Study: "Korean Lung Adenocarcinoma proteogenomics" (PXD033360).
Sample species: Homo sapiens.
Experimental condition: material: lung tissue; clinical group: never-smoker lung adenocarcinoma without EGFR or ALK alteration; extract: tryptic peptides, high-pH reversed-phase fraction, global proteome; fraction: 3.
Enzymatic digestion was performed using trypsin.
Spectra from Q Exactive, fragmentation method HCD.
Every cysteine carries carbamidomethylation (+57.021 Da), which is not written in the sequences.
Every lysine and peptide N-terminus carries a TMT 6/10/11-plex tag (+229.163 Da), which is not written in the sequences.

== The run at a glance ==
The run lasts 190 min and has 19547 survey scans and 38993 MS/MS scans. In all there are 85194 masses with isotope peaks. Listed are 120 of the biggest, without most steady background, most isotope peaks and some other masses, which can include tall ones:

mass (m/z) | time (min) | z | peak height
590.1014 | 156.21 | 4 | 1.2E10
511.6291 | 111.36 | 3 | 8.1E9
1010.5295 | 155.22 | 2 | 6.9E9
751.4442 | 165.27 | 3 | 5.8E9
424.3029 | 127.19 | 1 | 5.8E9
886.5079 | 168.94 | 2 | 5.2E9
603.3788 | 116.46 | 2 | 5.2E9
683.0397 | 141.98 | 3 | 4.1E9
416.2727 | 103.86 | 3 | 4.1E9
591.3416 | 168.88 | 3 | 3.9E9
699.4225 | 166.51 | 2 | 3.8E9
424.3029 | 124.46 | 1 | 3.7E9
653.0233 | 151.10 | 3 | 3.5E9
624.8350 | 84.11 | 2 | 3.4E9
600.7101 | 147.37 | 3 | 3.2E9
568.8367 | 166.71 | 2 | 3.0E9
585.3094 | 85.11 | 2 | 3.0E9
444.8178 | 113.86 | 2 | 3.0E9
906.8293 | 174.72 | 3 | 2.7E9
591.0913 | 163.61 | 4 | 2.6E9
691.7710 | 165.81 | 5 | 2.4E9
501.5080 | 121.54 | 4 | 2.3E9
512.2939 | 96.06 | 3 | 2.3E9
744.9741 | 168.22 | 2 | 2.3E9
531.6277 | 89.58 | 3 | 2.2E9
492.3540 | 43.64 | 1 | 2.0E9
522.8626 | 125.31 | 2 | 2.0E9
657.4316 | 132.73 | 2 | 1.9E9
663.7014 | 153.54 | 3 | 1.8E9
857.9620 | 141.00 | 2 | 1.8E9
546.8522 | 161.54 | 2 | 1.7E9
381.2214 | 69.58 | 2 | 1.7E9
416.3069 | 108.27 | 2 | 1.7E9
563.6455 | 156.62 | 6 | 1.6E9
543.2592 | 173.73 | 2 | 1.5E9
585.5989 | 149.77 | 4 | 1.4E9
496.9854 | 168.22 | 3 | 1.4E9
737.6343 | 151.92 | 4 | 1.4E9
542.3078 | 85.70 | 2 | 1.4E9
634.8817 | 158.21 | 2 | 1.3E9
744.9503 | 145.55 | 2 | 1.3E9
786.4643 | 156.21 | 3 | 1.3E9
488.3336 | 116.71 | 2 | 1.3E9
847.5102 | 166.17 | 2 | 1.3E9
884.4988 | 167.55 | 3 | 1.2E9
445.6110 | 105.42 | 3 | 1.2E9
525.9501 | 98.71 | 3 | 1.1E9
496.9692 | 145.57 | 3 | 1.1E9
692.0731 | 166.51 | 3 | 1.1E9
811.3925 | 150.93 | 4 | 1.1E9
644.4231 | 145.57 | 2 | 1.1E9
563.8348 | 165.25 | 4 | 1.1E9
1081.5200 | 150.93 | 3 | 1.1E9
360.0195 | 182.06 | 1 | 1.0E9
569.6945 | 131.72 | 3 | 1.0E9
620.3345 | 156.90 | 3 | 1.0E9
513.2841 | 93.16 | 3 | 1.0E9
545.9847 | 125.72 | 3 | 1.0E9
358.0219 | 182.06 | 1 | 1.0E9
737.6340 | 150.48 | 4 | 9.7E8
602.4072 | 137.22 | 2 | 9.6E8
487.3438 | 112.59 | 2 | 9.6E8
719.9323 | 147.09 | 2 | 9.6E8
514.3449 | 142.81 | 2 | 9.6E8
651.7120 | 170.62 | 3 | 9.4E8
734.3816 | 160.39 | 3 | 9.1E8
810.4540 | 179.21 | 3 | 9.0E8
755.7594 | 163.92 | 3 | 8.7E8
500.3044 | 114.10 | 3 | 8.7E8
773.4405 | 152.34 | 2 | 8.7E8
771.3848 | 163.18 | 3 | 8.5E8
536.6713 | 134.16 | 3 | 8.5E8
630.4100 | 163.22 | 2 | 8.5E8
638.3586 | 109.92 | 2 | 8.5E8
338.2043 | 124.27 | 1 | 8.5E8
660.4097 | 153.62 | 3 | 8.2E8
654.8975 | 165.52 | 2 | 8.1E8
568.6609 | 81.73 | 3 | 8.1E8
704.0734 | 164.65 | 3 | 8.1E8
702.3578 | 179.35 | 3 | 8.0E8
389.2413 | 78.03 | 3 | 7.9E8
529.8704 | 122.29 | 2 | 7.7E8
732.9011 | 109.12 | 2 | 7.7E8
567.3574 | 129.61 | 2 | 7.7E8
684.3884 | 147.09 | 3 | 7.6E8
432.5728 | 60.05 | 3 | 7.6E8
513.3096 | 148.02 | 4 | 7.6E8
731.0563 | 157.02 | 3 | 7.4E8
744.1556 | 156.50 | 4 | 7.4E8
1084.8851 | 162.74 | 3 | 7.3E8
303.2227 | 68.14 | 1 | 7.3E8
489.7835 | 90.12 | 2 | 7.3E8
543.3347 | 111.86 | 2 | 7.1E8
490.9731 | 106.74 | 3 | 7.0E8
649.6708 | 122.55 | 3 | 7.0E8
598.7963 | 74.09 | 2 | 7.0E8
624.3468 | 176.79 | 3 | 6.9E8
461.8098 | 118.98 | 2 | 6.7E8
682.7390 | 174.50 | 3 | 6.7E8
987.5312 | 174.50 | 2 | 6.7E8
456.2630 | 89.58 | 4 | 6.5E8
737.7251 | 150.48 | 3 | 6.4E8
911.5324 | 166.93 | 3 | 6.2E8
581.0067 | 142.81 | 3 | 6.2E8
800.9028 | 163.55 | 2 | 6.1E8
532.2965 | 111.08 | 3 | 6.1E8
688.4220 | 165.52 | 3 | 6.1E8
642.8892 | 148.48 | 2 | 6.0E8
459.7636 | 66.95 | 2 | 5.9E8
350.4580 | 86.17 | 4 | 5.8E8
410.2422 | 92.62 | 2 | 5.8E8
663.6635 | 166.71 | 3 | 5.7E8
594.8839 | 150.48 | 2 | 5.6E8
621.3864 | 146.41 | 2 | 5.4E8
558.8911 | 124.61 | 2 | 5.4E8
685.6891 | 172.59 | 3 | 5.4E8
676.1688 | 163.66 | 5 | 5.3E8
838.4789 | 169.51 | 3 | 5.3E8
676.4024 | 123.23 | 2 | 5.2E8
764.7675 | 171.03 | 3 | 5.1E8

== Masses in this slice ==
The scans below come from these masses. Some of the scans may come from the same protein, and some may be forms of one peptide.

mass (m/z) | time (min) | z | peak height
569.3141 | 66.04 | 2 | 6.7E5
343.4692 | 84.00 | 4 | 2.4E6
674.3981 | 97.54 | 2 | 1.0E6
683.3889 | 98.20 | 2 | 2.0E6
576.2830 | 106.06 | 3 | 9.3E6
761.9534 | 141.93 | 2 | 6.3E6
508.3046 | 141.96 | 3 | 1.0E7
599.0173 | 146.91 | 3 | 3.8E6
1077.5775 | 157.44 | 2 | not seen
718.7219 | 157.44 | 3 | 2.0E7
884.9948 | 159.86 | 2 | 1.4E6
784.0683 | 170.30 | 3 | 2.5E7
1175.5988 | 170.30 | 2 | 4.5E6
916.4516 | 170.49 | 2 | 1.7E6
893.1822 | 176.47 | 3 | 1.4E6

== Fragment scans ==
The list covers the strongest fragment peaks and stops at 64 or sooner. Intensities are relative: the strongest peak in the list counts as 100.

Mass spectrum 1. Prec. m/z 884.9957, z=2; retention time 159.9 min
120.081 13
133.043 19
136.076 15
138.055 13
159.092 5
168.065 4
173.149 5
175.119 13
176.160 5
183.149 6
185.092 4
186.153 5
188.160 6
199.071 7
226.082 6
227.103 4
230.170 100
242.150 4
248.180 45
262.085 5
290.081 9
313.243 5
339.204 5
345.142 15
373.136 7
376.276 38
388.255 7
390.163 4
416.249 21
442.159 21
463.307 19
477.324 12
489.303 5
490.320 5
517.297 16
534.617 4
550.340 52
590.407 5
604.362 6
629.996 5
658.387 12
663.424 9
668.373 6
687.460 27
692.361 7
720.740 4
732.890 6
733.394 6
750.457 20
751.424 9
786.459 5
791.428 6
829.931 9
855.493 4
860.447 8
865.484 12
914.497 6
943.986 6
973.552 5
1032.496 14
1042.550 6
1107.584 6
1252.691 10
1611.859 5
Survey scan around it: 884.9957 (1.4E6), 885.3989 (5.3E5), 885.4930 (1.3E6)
Annotated peaks: 376.276: y1 +K; 490.320: y2 +N; 604.362: y3 +N; 751.424: y4 +F; 914.497: y5 +Y; 1042.550: y6 +Q; 1252.691: y8 +PI; 416.249: b1 +W; 517.297: b2 +T; 855.493: b5 +PIQ; 668.373: y9-18^2; 388.255: a1; 489.303: a2; 339.204: int. PIQ; 120.081: imm F; 136.076: imm Y; 159.092: imm W; 230.170: intact tag
Shortlist:
1) WTPIQYFNNK [confident]
Source protein: Unconventional myosin-If (MYO1F, O00160)

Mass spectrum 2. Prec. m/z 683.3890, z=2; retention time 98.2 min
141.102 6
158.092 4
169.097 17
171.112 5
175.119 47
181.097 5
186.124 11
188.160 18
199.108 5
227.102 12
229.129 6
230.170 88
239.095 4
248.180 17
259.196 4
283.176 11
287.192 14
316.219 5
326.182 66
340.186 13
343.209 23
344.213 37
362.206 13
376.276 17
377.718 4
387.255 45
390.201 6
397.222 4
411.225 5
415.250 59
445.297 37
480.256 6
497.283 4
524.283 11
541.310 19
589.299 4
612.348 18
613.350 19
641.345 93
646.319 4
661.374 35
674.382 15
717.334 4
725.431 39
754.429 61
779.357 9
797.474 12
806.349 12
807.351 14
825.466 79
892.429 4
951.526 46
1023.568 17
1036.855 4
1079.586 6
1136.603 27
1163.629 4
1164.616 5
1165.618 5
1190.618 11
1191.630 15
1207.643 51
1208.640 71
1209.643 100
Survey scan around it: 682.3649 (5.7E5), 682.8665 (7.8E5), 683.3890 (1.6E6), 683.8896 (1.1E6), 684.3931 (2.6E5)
Annotated peaks: 175.119: y1 +R; 343.209: y3 +PA; 541.310: y5 +PT; 612.348: y6 +A; 725.431: y7 +L; 951.526: y9 +PE; 1079.586: y11 +GA; 287.192: b1 +G; 344.213: b2 +G; 415.250: b3 +A; 641.345: b5 +PE; 754.429: b6 +L; 825.466: b7 +A; 1023.568: b9 +PT; 158.092: y1-17; 229.129: y2-17; 326.182: y3-17; 524.283: y5-17; 259.196: a1; 316.219: a2; 387.255: a3; 613.350: a5; 797.474: a7; 674.382: precursor-18^2; 141.102: int. AP-28; 169.097: int. AP; 171.112: int. PT-28; 181.097: int. PT-18; 199.108: int. PT; 227.102: int. PE; 340.186: int. PEL; 411.225: int. APEL; 230.170: intact tag
Shortlist:
1) GGAPELAPTPAR [confident]
Source protein: Protein sprouty homolog 4 (SPRY4, Q9C004)

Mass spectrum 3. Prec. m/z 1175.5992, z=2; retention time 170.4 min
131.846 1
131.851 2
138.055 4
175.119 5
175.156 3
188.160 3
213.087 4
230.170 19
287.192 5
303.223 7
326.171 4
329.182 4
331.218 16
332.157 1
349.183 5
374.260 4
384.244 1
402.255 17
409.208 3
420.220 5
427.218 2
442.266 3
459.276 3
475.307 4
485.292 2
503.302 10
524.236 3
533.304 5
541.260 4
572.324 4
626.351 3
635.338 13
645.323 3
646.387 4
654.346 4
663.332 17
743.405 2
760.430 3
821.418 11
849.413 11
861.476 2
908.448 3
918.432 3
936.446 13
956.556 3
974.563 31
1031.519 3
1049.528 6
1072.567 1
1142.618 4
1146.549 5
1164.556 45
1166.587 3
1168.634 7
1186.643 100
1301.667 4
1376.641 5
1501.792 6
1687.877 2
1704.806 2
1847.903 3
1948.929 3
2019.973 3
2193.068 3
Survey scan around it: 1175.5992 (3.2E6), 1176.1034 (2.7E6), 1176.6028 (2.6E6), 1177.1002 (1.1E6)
Annotated peaks: 175.119: y1 +R; 349.183: y3 +SS; 420.220: y4 +A; 533.304: y5 +L; 646.387: y6 +I; 760.430: y7 +N; 861.476: y8 +T; 974.563: y9 +L; 1186.643: y11 +PD; 1301.667: y12 +D; 1501.792: y14 +SL; 1687.877: y15 +W; 1847.903: y16 +C; 1948.929: y17 +T; 2019.973: y18 +A; 331.218: b1 +T; 402.255: b2 +A; 503.302: b3 +T; 663.332: b4 +C; 849.413: b5 +W; 936.446: b6 +S; 1049.528: b7 +L; 1164.556: b8 +D; 1376.641: b10 +PD; 1704.806: b13 +LTN; 332.157: y3-17; 743.405: y7-17; 956.556: y9-18; 1072.567: y10-17; 1168.634: y11-18; 384.244: b2-18; 485.292: b3-18; 645.323: b4-18; 918.432: b6-18; 1031.519: b7-18; 1146.549: b8-18; 303.223: a1; 374.260: a2; 475.307: a3; 635.338: a4; 821.418: a5; 908.448: a6; 1166.587: precursor-18^2; 213.087: int. DP; 326.171: int. LDP; 329.182: int. LTN; 427.218: int. PDLT; 442.266: int. LTNI; 541.260: int. PDLTN; 654.346: int. PDLTNI; 230.170: intact tag
Shortlist:
1) TATCWSLDPDLTNILASSR [confident]
Source protein: Angiotensin-converting enzyme (ACE, P12821)

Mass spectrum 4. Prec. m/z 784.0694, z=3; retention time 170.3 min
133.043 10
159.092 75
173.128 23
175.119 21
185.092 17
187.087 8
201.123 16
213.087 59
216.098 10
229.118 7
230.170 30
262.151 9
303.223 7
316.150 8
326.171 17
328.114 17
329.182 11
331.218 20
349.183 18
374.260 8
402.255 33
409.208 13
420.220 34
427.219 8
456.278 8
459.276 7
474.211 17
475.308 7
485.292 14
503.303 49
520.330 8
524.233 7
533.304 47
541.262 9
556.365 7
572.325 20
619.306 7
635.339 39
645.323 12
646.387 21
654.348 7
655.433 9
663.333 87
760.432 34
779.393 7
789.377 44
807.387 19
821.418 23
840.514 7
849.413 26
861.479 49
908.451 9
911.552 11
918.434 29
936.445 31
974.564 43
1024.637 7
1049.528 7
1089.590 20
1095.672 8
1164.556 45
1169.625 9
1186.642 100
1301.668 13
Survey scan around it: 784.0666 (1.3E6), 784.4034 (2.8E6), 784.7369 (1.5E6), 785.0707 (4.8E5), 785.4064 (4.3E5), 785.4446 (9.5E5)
The same neutral mass as scan 3, in a different charge state and at about the same time. The peaks in common include that scan's y4, y5, y6, y7, y8, y9, y11 and y12.
Annotated peaks: 175.119: y1 +R; 262.151: y2 +S; 349.183: y3 +S; 420.220: y4 +A; 533.304: y5 +L; 646.387: y6 +I; 760.432: y7 +N; 861.479: y8 +T; 974.564: y9 +L; 1089.590: y10 +D; 1186.642: y11 +P; 1301.668: y12 +D; 331.218: b1 +T; 402.255: b2 +A; 503.303: b3 +T; 663.333: b4 +C; 849.413: b5 +W; 936.445: b6 +S; 1049.528: b7 +L; 1164.556: b8 +D; 1169.625: y11-17; 485.292: b3-18; 645.323: b4-18; 918.434: b6-18; 303.223: a1; 374.260: a2; 475.308: a3; 635.339: a4; 821.418: a5; 908.451: a6; 173.128: int. SL-28; 185.092: int. DP-28; 201.123: int. SL; 213.087: int. DP; 216.098: int. TN; 229.118: int. LD; 316.150: int. SLD; 326.171: int. LDP; 328.114: int. DPD; 329.182: int. LTN; 427.219: int. PDLT; 541.262: int. PDLTN; 654.348: int. PDLTNI; 133.043: imm C(cam); 159.092: imm W; 230.170: intact tag
Shortlist:
1) TATCWSLDPDLTNILASSR [confident]
Source protein: Angiotensin-converting enzyme (ACE, P12821)

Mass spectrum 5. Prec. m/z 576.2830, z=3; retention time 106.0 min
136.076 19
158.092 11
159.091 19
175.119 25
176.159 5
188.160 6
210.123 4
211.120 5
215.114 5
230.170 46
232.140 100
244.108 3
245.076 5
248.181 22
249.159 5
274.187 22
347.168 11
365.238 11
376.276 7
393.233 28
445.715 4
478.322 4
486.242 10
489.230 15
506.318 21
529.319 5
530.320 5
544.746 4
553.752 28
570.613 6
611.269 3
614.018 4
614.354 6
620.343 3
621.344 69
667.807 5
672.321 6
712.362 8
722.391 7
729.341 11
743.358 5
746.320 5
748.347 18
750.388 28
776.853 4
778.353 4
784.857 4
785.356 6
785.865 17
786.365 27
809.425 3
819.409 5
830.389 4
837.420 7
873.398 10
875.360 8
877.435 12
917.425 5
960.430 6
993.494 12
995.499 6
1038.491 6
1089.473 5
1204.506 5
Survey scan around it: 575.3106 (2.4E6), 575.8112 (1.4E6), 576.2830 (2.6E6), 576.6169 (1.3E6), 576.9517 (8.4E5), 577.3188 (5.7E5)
Annotated peaks: 175.119: y1 +R; 232.140: y2 +G; 347.168: y3 +D; 445.715: y8^2; 489.230: y9^2 +S; 553.752: y10^2 +E; 611.269: y11^2 +D; 667.807: y12^2 +L; 393.233: b1 +Y; 506.318: b2 +L; 621.344: b3 +D; 750.388: b4 +E; 837.420: b5 +S; 1038.491: b8 +SGG; 748.347: b11^2 +WRD; 158.092: y1-17; 215.114: y2-17; 486.242: y4-17; 672.321: y5-17; 729.341: y6-17; 786.365: y7-17; 873.398: y8-17; 960.430: y9-17; 1089.473: y10-17; 544.746: y10-18^2; 1204.506: y11-17; 819.409: b5-18; 365.238: a1; 478.322: a2; 722.391: a4; 809.425: a5; 570.613: precursor-17^3; 244.108: int. GW; 245.076: int. DE; 136.076: imm Y; 159.091: imm W; 230.170: intact tag
Shortlist:
1) YLDESSGGWRDGR [confident]
Source protein: Deoxyribonuclease-2-alpha (DNASE2, O00115)

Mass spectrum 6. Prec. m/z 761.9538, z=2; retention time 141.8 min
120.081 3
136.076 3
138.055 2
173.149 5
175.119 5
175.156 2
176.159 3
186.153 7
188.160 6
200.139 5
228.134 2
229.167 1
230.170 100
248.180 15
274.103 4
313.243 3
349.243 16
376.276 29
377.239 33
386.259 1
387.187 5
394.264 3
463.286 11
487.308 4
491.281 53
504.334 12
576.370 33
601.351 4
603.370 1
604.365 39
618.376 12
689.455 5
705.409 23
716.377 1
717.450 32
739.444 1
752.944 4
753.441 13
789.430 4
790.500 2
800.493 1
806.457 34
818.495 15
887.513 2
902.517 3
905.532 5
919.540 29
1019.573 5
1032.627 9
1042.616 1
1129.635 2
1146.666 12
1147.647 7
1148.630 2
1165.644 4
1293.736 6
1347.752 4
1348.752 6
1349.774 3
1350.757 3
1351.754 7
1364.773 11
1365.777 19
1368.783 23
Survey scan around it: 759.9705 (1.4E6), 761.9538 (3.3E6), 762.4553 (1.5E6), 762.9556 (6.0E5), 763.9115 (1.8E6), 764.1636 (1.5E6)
Annotated peaks: 376.276: y1 +K; 504.334: y2 +Q; 618.376: y3 +N; 705.409: y4 +S; 806.457: y5 +T; 919.540: y6 +L; 1032.627: y7 +I; 1146.666: y8 +N; 377.239: b1 +F; 491.281: b2 +N; 604.365: b3 +I; 717.450: b4 +L; 818.495: b5 +T; 905.532: b6 +S; 1019.573: b7 +N; 487.308: y2-17; 601.351: y3-17; 789.430: y5-17; 902.517: y6-17; 800.493: b5-18; 887.513: b6-18; 349.243: a1; 463.286: a2; 576.370: a3; 689.455: a4; 790.500: a5; 752.944: precursor-18^2; 753.441: precursor-17^2; 200.139: int. NI-28; 228.134: int. NI; 120.081: imm F; 230.170: intact tag
Shortlist:
1) FNILTSNQK [confident]
Source protein: Signal transducer and activator of transcription 2 (STAT2, P52630)

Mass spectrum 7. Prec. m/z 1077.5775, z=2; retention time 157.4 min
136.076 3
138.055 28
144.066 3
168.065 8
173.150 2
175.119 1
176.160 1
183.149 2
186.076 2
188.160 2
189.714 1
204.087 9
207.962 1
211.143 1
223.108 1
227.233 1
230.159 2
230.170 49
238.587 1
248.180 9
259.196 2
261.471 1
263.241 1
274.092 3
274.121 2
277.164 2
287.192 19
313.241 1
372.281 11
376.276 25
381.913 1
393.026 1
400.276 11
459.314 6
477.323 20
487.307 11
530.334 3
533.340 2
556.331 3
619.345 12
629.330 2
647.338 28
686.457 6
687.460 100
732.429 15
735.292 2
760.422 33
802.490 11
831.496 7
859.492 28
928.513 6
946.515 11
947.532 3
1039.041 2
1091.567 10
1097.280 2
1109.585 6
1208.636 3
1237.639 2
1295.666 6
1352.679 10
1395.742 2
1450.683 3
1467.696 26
Annotated peaks: 376.276: y1 +K; 477.323: y2 +T; 687.460: y4 +PL; 802.490: y5 +D; 1208.636: y8 +YQD; 1295.666: y9 +S; 287.192: b1 +G; 400.276: b2 +L; 487.307: b3 +S; 647.338: b4 +C; 760.422: b5 +L; 859.492: b6 +V; 946.515: b7 +S; 1109.585: b8 +Y; 1237.639: b9 +Q; 1352.679: b10 +D; 1467.696: b11 +D; 629.330: b4-18; 928.513: b7-18; 1091.567: b8-18; 1450.683: b11-17; 259.196: a1; 372.281: a2; 459.314: a3; 619.345: a4; 732.429: a5; 831.496: a6; 183.149: int. PL-28; 211.143: int. PL; 274.121: int. CL; 136.076: imm Y; 230.170: intact tag
Shortlist:
1) GLSCLVSYQDDPLTK [confident]
Source protein: Signal transducer and activator of transcription 2 (STAT2, P52630)

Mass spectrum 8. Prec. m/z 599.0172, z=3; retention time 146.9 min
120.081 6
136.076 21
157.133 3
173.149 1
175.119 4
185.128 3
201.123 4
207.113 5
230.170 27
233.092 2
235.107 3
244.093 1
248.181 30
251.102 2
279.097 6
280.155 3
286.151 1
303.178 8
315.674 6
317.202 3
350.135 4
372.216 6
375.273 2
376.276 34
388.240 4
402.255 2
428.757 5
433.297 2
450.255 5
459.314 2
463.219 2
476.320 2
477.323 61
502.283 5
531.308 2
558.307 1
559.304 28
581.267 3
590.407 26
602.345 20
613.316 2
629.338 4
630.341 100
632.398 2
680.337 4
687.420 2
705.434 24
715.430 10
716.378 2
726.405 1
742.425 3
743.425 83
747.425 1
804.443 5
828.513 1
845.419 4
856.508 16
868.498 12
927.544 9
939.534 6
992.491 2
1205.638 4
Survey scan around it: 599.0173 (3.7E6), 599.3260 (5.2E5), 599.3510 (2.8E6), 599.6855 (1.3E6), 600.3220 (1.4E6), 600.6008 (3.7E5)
Annotated peaks: 376.276: y1 +K; 477.323: y2 +T; 590.407: y3 +I; 705.434: y4 +D; 868.498: y5 +Y; 939.534: y6 +A; 317.202: b1 +S; 388.240: b2 +A; 502.283: b3 +N; 559.304: b4 +G; 630.341: b5 +A; 743.425: b6 +I; 856.508: b7 +L; 927.544: b8 +A; 1205.638: b10 +YD; 459.314: y2-18; 687.420: y4-18; 613.316: b5-17; 726.405: b6-17; 531.308: a4; 602.345: a5; 715.430: a6; 828.513: a7; 157.133: int. AI-28; 185.128: int. AI; 207.113: int. AY-28; 235.107: int. AY; 251.102: int. YD-28; 279.097: int. YD; 350.135: int. AYD; 463.219: int. LAYD; 136.076: imm Y; 230.170: intact tag
Shortlist:
1) SANGAILAYDITK [confident]
Source protein: Ras-related protein Rab-43 (RAB43, Q86YS6)

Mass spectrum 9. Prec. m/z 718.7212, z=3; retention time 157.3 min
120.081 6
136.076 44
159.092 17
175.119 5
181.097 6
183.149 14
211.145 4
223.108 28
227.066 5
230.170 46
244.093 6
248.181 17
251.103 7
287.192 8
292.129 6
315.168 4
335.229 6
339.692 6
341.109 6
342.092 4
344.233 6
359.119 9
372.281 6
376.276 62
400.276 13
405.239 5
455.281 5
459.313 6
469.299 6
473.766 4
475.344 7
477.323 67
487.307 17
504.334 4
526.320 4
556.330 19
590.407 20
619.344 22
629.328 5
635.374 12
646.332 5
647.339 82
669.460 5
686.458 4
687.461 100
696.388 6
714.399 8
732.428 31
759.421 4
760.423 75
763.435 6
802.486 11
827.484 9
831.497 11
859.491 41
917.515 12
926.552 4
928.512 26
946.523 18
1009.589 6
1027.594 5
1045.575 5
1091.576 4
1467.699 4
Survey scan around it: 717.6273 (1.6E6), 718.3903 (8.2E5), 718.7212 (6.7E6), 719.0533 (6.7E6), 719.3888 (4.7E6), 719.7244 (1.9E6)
Same neutral mass as scan 7, in a different charge state and at about the same time. Recurring here: scan 7's b5, b6, b7, b11, y1, y2, y4 and y5.
Annotated peaks: 376.276: y1 +K; 477.323: y2 +T; 590.407: y3 +L; 687.461: y4 +P; 344.233: y4^2; 802.486: y5 +D; 917.515: y6 +D; 1045.575: y7 +Q; 287.192: b1 +G; 400.276: b2 +L; 487.307: b3 +S; 647.339: b4 +C; 760.423: b5 +L; 859.491: b6 +V; 946.523: b7 +S; 1467.699: b11; 335.229: y4-18^2; 469.299: b3-18; 629.328: b4-18; 928.512: b7-18; 1091.576: b8-18; 372.281: a2; 459.313: a3; 619.344: a4; 732.428: a5; 831.497: a6; 183.149: int. PL-28; 211.145: int. PL; 223.108: int. SY-28; 244.093: int. QD; 251.103: int. SY; 292.129: int. YQ; 359.119: int. QDD; 136.076: imm Y; 230.170: intact tag
Shortlist:
1) GLSCLVSYQDDPLTK [confident]
Source protein: Signal transducer and activator of transcription 2 (STAT2, P52630)

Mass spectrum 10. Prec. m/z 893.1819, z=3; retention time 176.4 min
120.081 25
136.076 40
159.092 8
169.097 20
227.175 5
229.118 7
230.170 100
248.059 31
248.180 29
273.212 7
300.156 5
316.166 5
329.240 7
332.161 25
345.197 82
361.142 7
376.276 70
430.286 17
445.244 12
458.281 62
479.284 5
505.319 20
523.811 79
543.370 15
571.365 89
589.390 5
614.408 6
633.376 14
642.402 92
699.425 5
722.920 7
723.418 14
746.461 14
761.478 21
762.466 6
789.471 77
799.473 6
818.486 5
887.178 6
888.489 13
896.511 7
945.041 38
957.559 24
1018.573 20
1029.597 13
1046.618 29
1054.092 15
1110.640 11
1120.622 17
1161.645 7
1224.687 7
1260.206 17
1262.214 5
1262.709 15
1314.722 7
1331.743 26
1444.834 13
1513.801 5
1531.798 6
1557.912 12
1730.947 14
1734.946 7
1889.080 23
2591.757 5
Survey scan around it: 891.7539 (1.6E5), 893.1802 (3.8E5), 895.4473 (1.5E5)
Annotated peaks: 376.276: y1 +K; 505.319: y2 +E; 633.376: y3 +Q; 746.461: y4 +L; 1046.618: y7 +SGR; 523.811: y7^2; 1161.645: y8 +D; 1331.743: y10 +GI; 1444.834: y11 +L; 722.920: y11^2; 1557.912: y12 +L; 896.511: y14^2 +AY; 1889.080: y15 +P; 945.041: y15^2; 1018.573: y16^2 +F; 1054.092: y17^2 +A; 1110.640: y18^2 +L; 345.197: b1 +D; 458.281: b2 +L; 571.365: b3 +L; 642.402: b4 +A; 789.471: b5 +F; 957.559: b7 +PA; 1120.622: b8 +Y; 1029.597: y7-17; 1314.722: y10-17; 430.286: a2; 543.370: a3; 614.408: a4; 761.478: a5; 887.178: precursor-18^3; 169.097: int. PA; 227.175: int. LL; 229.118: int. ID; 316.166: int. AFP; 332.161: int. PAY; 445.244: int. PAYL; 120.081: imm F; 136.076: imm Y; 230.170: intact tag
Shortlist:
1) DLLAFPAYLLGIDSGRLQEK [confident]
Source protein: Unconventional myosin-If (MYO1F, O00160)

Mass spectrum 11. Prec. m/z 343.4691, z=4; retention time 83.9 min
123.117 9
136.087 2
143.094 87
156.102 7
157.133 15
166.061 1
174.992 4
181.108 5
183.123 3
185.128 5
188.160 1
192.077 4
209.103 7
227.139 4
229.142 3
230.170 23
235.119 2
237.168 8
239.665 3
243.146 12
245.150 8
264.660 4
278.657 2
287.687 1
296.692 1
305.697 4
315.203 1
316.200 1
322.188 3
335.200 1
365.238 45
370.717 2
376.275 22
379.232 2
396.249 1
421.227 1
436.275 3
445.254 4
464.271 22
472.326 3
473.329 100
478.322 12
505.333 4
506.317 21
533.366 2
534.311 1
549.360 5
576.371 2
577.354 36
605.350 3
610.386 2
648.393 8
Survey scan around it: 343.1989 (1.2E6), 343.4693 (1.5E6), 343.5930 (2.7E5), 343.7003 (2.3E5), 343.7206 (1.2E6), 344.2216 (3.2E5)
Annotated peaks: 376.275: y1 +K; 473.329: y2 +P; 237.168: y2^2; 610.386: y3 +H; 305.697: y3^2; 577.354: b3 +LAY; 549.360: a3; 322.188: int. IAH; 230.170: intact tag
Shortlist:
1) LAYIAHPK [probable]
Source protein: Large ribosomal subunit protein eL29 (RPL29, P47914)

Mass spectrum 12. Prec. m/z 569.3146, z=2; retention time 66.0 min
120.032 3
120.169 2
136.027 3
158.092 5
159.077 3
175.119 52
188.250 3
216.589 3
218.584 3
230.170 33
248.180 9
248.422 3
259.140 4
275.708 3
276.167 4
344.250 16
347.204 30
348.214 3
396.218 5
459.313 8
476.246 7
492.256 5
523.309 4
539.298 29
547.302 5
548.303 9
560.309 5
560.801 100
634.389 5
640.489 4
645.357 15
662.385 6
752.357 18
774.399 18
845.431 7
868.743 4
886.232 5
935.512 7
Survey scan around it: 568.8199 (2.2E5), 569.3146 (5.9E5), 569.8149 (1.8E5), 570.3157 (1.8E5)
Annotated peaks: 175.119: y1 +R; 276.167: y2 +T; 347.204: y3 +A; 476.246: y4 +E; 752.357: y6 +FE; 662.385: b3 +RFE; 396.218: b4^2 +E; 158.092: y1-17; 259.140: y2-17; 645.357: b3-17; 774.399: b4-17; 845.431: b5-17; 634.389: a3; 560.309: precursor-18^2; 560.801: precursor-17^2; 230.170: intact tag
Shortlist:
1) RFEEATR [likely]
Source protein: Unconventional myosin-If (MYO1F, O00160), if the peptide is right

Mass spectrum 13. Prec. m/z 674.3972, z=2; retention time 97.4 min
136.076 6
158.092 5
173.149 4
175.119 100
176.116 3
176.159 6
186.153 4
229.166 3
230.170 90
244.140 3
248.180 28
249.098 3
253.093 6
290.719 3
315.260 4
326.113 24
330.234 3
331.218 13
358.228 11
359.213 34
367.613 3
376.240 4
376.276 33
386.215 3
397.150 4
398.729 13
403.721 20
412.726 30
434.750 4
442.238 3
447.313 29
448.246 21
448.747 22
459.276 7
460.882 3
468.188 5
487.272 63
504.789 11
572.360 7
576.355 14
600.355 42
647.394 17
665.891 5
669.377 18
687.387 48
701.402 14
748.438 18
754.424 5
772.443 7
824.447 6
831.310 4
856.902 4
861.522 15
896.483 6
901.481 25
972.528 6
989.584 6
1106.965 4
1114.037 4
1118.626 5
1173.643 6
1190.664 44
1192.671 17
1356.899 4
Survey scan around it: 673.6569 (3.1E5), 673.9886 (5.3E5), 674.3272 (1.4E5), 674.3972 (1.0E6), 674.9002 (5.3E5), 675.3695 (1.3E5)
Annotated peaks: 376.276: y1 +K; 447.313: y2 +A; 576.355: y3 +E; 647.394: y4 +A; 748.438: y5 +T; 861.522: y6 +L; 989.584: y7 +Q; 359.213: b1 +E; 487.272: b2 +Q; 600.355: b3 +L; 701.402: b4 +T; 772.443: b5 +A; 901.481: b6 +E; 972.528: b7 +A; 754.424: b5-18; 331.218: a1; 459.276: a2; 572.360: a3; 665.891: precursor-17^2; 230.170: intact tag
Shortlist:
1) EQLTAEAK [confident]
Source protein: TNFAIP3-interacting protein 1 (TNIP1, Q15025)

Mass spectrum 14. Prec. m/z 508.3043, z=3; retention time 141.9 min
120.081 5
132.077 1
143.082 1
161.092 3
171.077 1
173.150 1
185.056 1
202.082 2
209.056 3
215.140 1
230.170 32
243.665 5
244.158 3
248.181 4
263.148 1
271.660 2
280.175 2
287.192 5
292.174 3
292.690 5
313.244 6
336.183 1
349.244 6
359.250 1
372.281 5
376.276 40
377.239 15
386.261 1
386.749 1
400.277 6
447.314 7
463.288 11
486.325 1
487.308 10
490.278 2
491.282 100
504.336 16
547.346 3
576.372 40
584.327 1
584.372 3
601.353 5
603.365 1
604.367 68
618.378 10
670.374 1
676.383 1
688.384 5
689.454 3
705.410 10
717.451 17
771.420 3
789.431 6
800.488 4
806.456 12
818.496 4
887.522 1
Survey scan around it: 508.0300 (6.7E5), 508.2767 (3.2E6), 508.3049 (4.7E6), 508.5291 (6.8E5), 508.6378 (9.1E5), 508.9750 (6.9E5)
The same neutral mass as scan 6, at another charge and at about the same time. Recurring here: that scan's b3, b4, b5, y1, y2, y3, y4 and y5.
Annotated peaks: 376.276: y1 +K; 504.336: y2 +Q; 618.378: y3 +N; 705.410: y4 +S; 806.456: y5 +T; 377.239: b1 +F; 491.282: b2 +N; 604.367: b3 +I; 717.451: b4 +L; 818.496: b5 +T; 359.250: y1-17; 486.325: y2-18; 487.308: y2-17; 244.158: y2-17^2; 601.353: y3-17; 688.384: y4-17; 789.431: y5-17; 800.488: b5-18; 887.522: b6-18; 349.244: a1; 463.288: a2; 576.372: a3; 689.454: a4; 202.082: int. SN; 215.140: int. LT; 120.081: imm F; 230.170: intact tag
Shortlist:
1) FNILTSNQK [confident]
Source protein: Signal transducer and activator of transcription 2 (STAT2, P52630)

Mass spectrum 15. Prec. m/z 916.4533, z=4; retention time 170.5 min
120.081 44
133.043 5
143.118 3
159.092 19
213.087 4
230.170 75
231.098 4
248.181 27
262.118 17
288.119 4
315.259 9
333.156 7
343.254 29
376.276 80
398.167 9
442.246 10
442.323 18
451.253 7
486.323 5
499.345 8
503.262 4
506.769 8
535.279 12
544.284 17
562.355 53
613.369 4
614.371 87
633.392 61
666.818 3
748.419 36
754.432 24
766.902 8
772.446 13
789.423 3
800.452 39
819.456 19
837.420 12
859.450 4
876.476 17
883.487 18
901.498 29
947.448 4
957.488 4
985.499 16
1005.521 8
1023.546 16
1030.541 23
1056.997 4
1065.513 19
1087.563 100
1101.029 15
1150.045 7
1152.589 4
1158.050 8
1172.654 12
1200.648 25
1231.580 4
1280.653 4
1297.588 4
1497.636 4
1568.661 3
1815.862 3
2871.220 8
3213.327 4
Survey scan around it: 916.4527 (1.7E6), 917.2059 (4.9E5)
Annotated peaks: 376.276: y1 +K; 562.355: y2 +W; 633.392: y3 +A; 748.419: y4 +D; 876.476: y5 +Q; 1023.546: y6 +F; 1152.589: y7 +E; 1280.653: y8 +Q; 819.456: y9^2 +K; 985.499: y12^2 +GCD; 1065.513: y13^2 +C; 1101.029: y14^2 +A; 1158.050: y15^2 +N; 1231.580: y16^2 +F; 343.254: b1 +I; 442.323: b2 +V; 499.345: b3 +G; 614.371: b4 +D; 800.452: b5 +W; 901.498: b6 +T; 1030.541: b7 +E; 1087.563: b8 +G; 1200.648: b9 +L; 859.450: y5-17; 1056.997: y13-17^2; 883.487: b6-18; 315.259: a1; 1172.654: a9; 213.087: int. TE-18; 231.098: int. TE; 262.118: int. FN; 288.119: int. TEG; 333.156: int. FNA; 486.323: int. KQ; 120.081: imm F; 133.043: imm C(cam); 159.092: imm W; 230.170: intact tag
Shortlist:
1) IVGDWTEGLFNACGCDKQEFQDAWK via the M+1 peak [confident]
Source protein: NADPH oxidase 2 (CYBB, P04839)

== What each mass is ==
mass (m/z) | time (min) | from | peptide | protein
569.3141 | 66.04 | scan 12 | RFEEATR (uncertain) | MYO1F, if the peptide is right
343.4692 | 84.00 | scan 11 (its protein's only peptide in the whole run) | LAYIAHPK | RPL29 (rests on one peptide)
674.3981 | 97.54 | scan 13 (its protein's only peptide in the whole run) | EQLTAEAK | TNIP1 (rests on one peptide)
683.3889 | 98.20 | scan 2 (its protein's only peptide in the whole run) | GGAPELAPTPAR | SPRY4 (rests on one peptide)
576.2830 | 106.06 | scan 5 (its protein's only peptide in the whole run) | YLDESSGGWRDGR | DNASE2 (rests on one peptide)
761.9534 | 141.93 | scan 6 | FNILTSNQK | STAT2
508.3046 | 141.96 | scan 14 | FNILTSNQK | STAT2
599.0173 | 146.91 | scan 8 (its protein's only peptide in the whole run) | SANGAILAYDITK | RAB43 (rests on one peptide)
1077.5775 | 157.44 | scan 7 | GLSCLVSYQDDPLTK | STAT2
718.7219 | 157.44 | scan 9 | GLSCLVSYQDDPLTK | STAT2
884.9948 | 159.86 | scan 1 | WTPIQYFNNK | MYO1F
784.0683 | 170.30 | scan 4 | TATCWSLDPDLTNILASSR | ACE
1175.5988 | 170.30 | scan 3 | TATCWSLDPDLTNILASSR | ACE
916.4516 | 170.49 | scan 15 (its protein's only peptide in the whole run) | IVGDWTEGLFNACGCDKQEFQDAWK via the M+1 peak | CYBB (rests on one peptide)
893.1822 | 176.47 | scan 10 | DLLAFPAYLLGIDSGRLQEK | MYO1F

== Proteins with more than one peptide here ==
- Scans 1 and 10: 2 peptides of Unconventional myosin-If (MYO1F, O00160). These scans cover residues 301-320 and 433-442 of its 1098 residues. Scan 12 may belong here too.
- Scans 6, 7, 9 and 14: 2 peptides of Signal transducer and activator of transcription 2 (STAT2, P52630). These scans cover residues 281-295 and 376-384 of its 851 residues.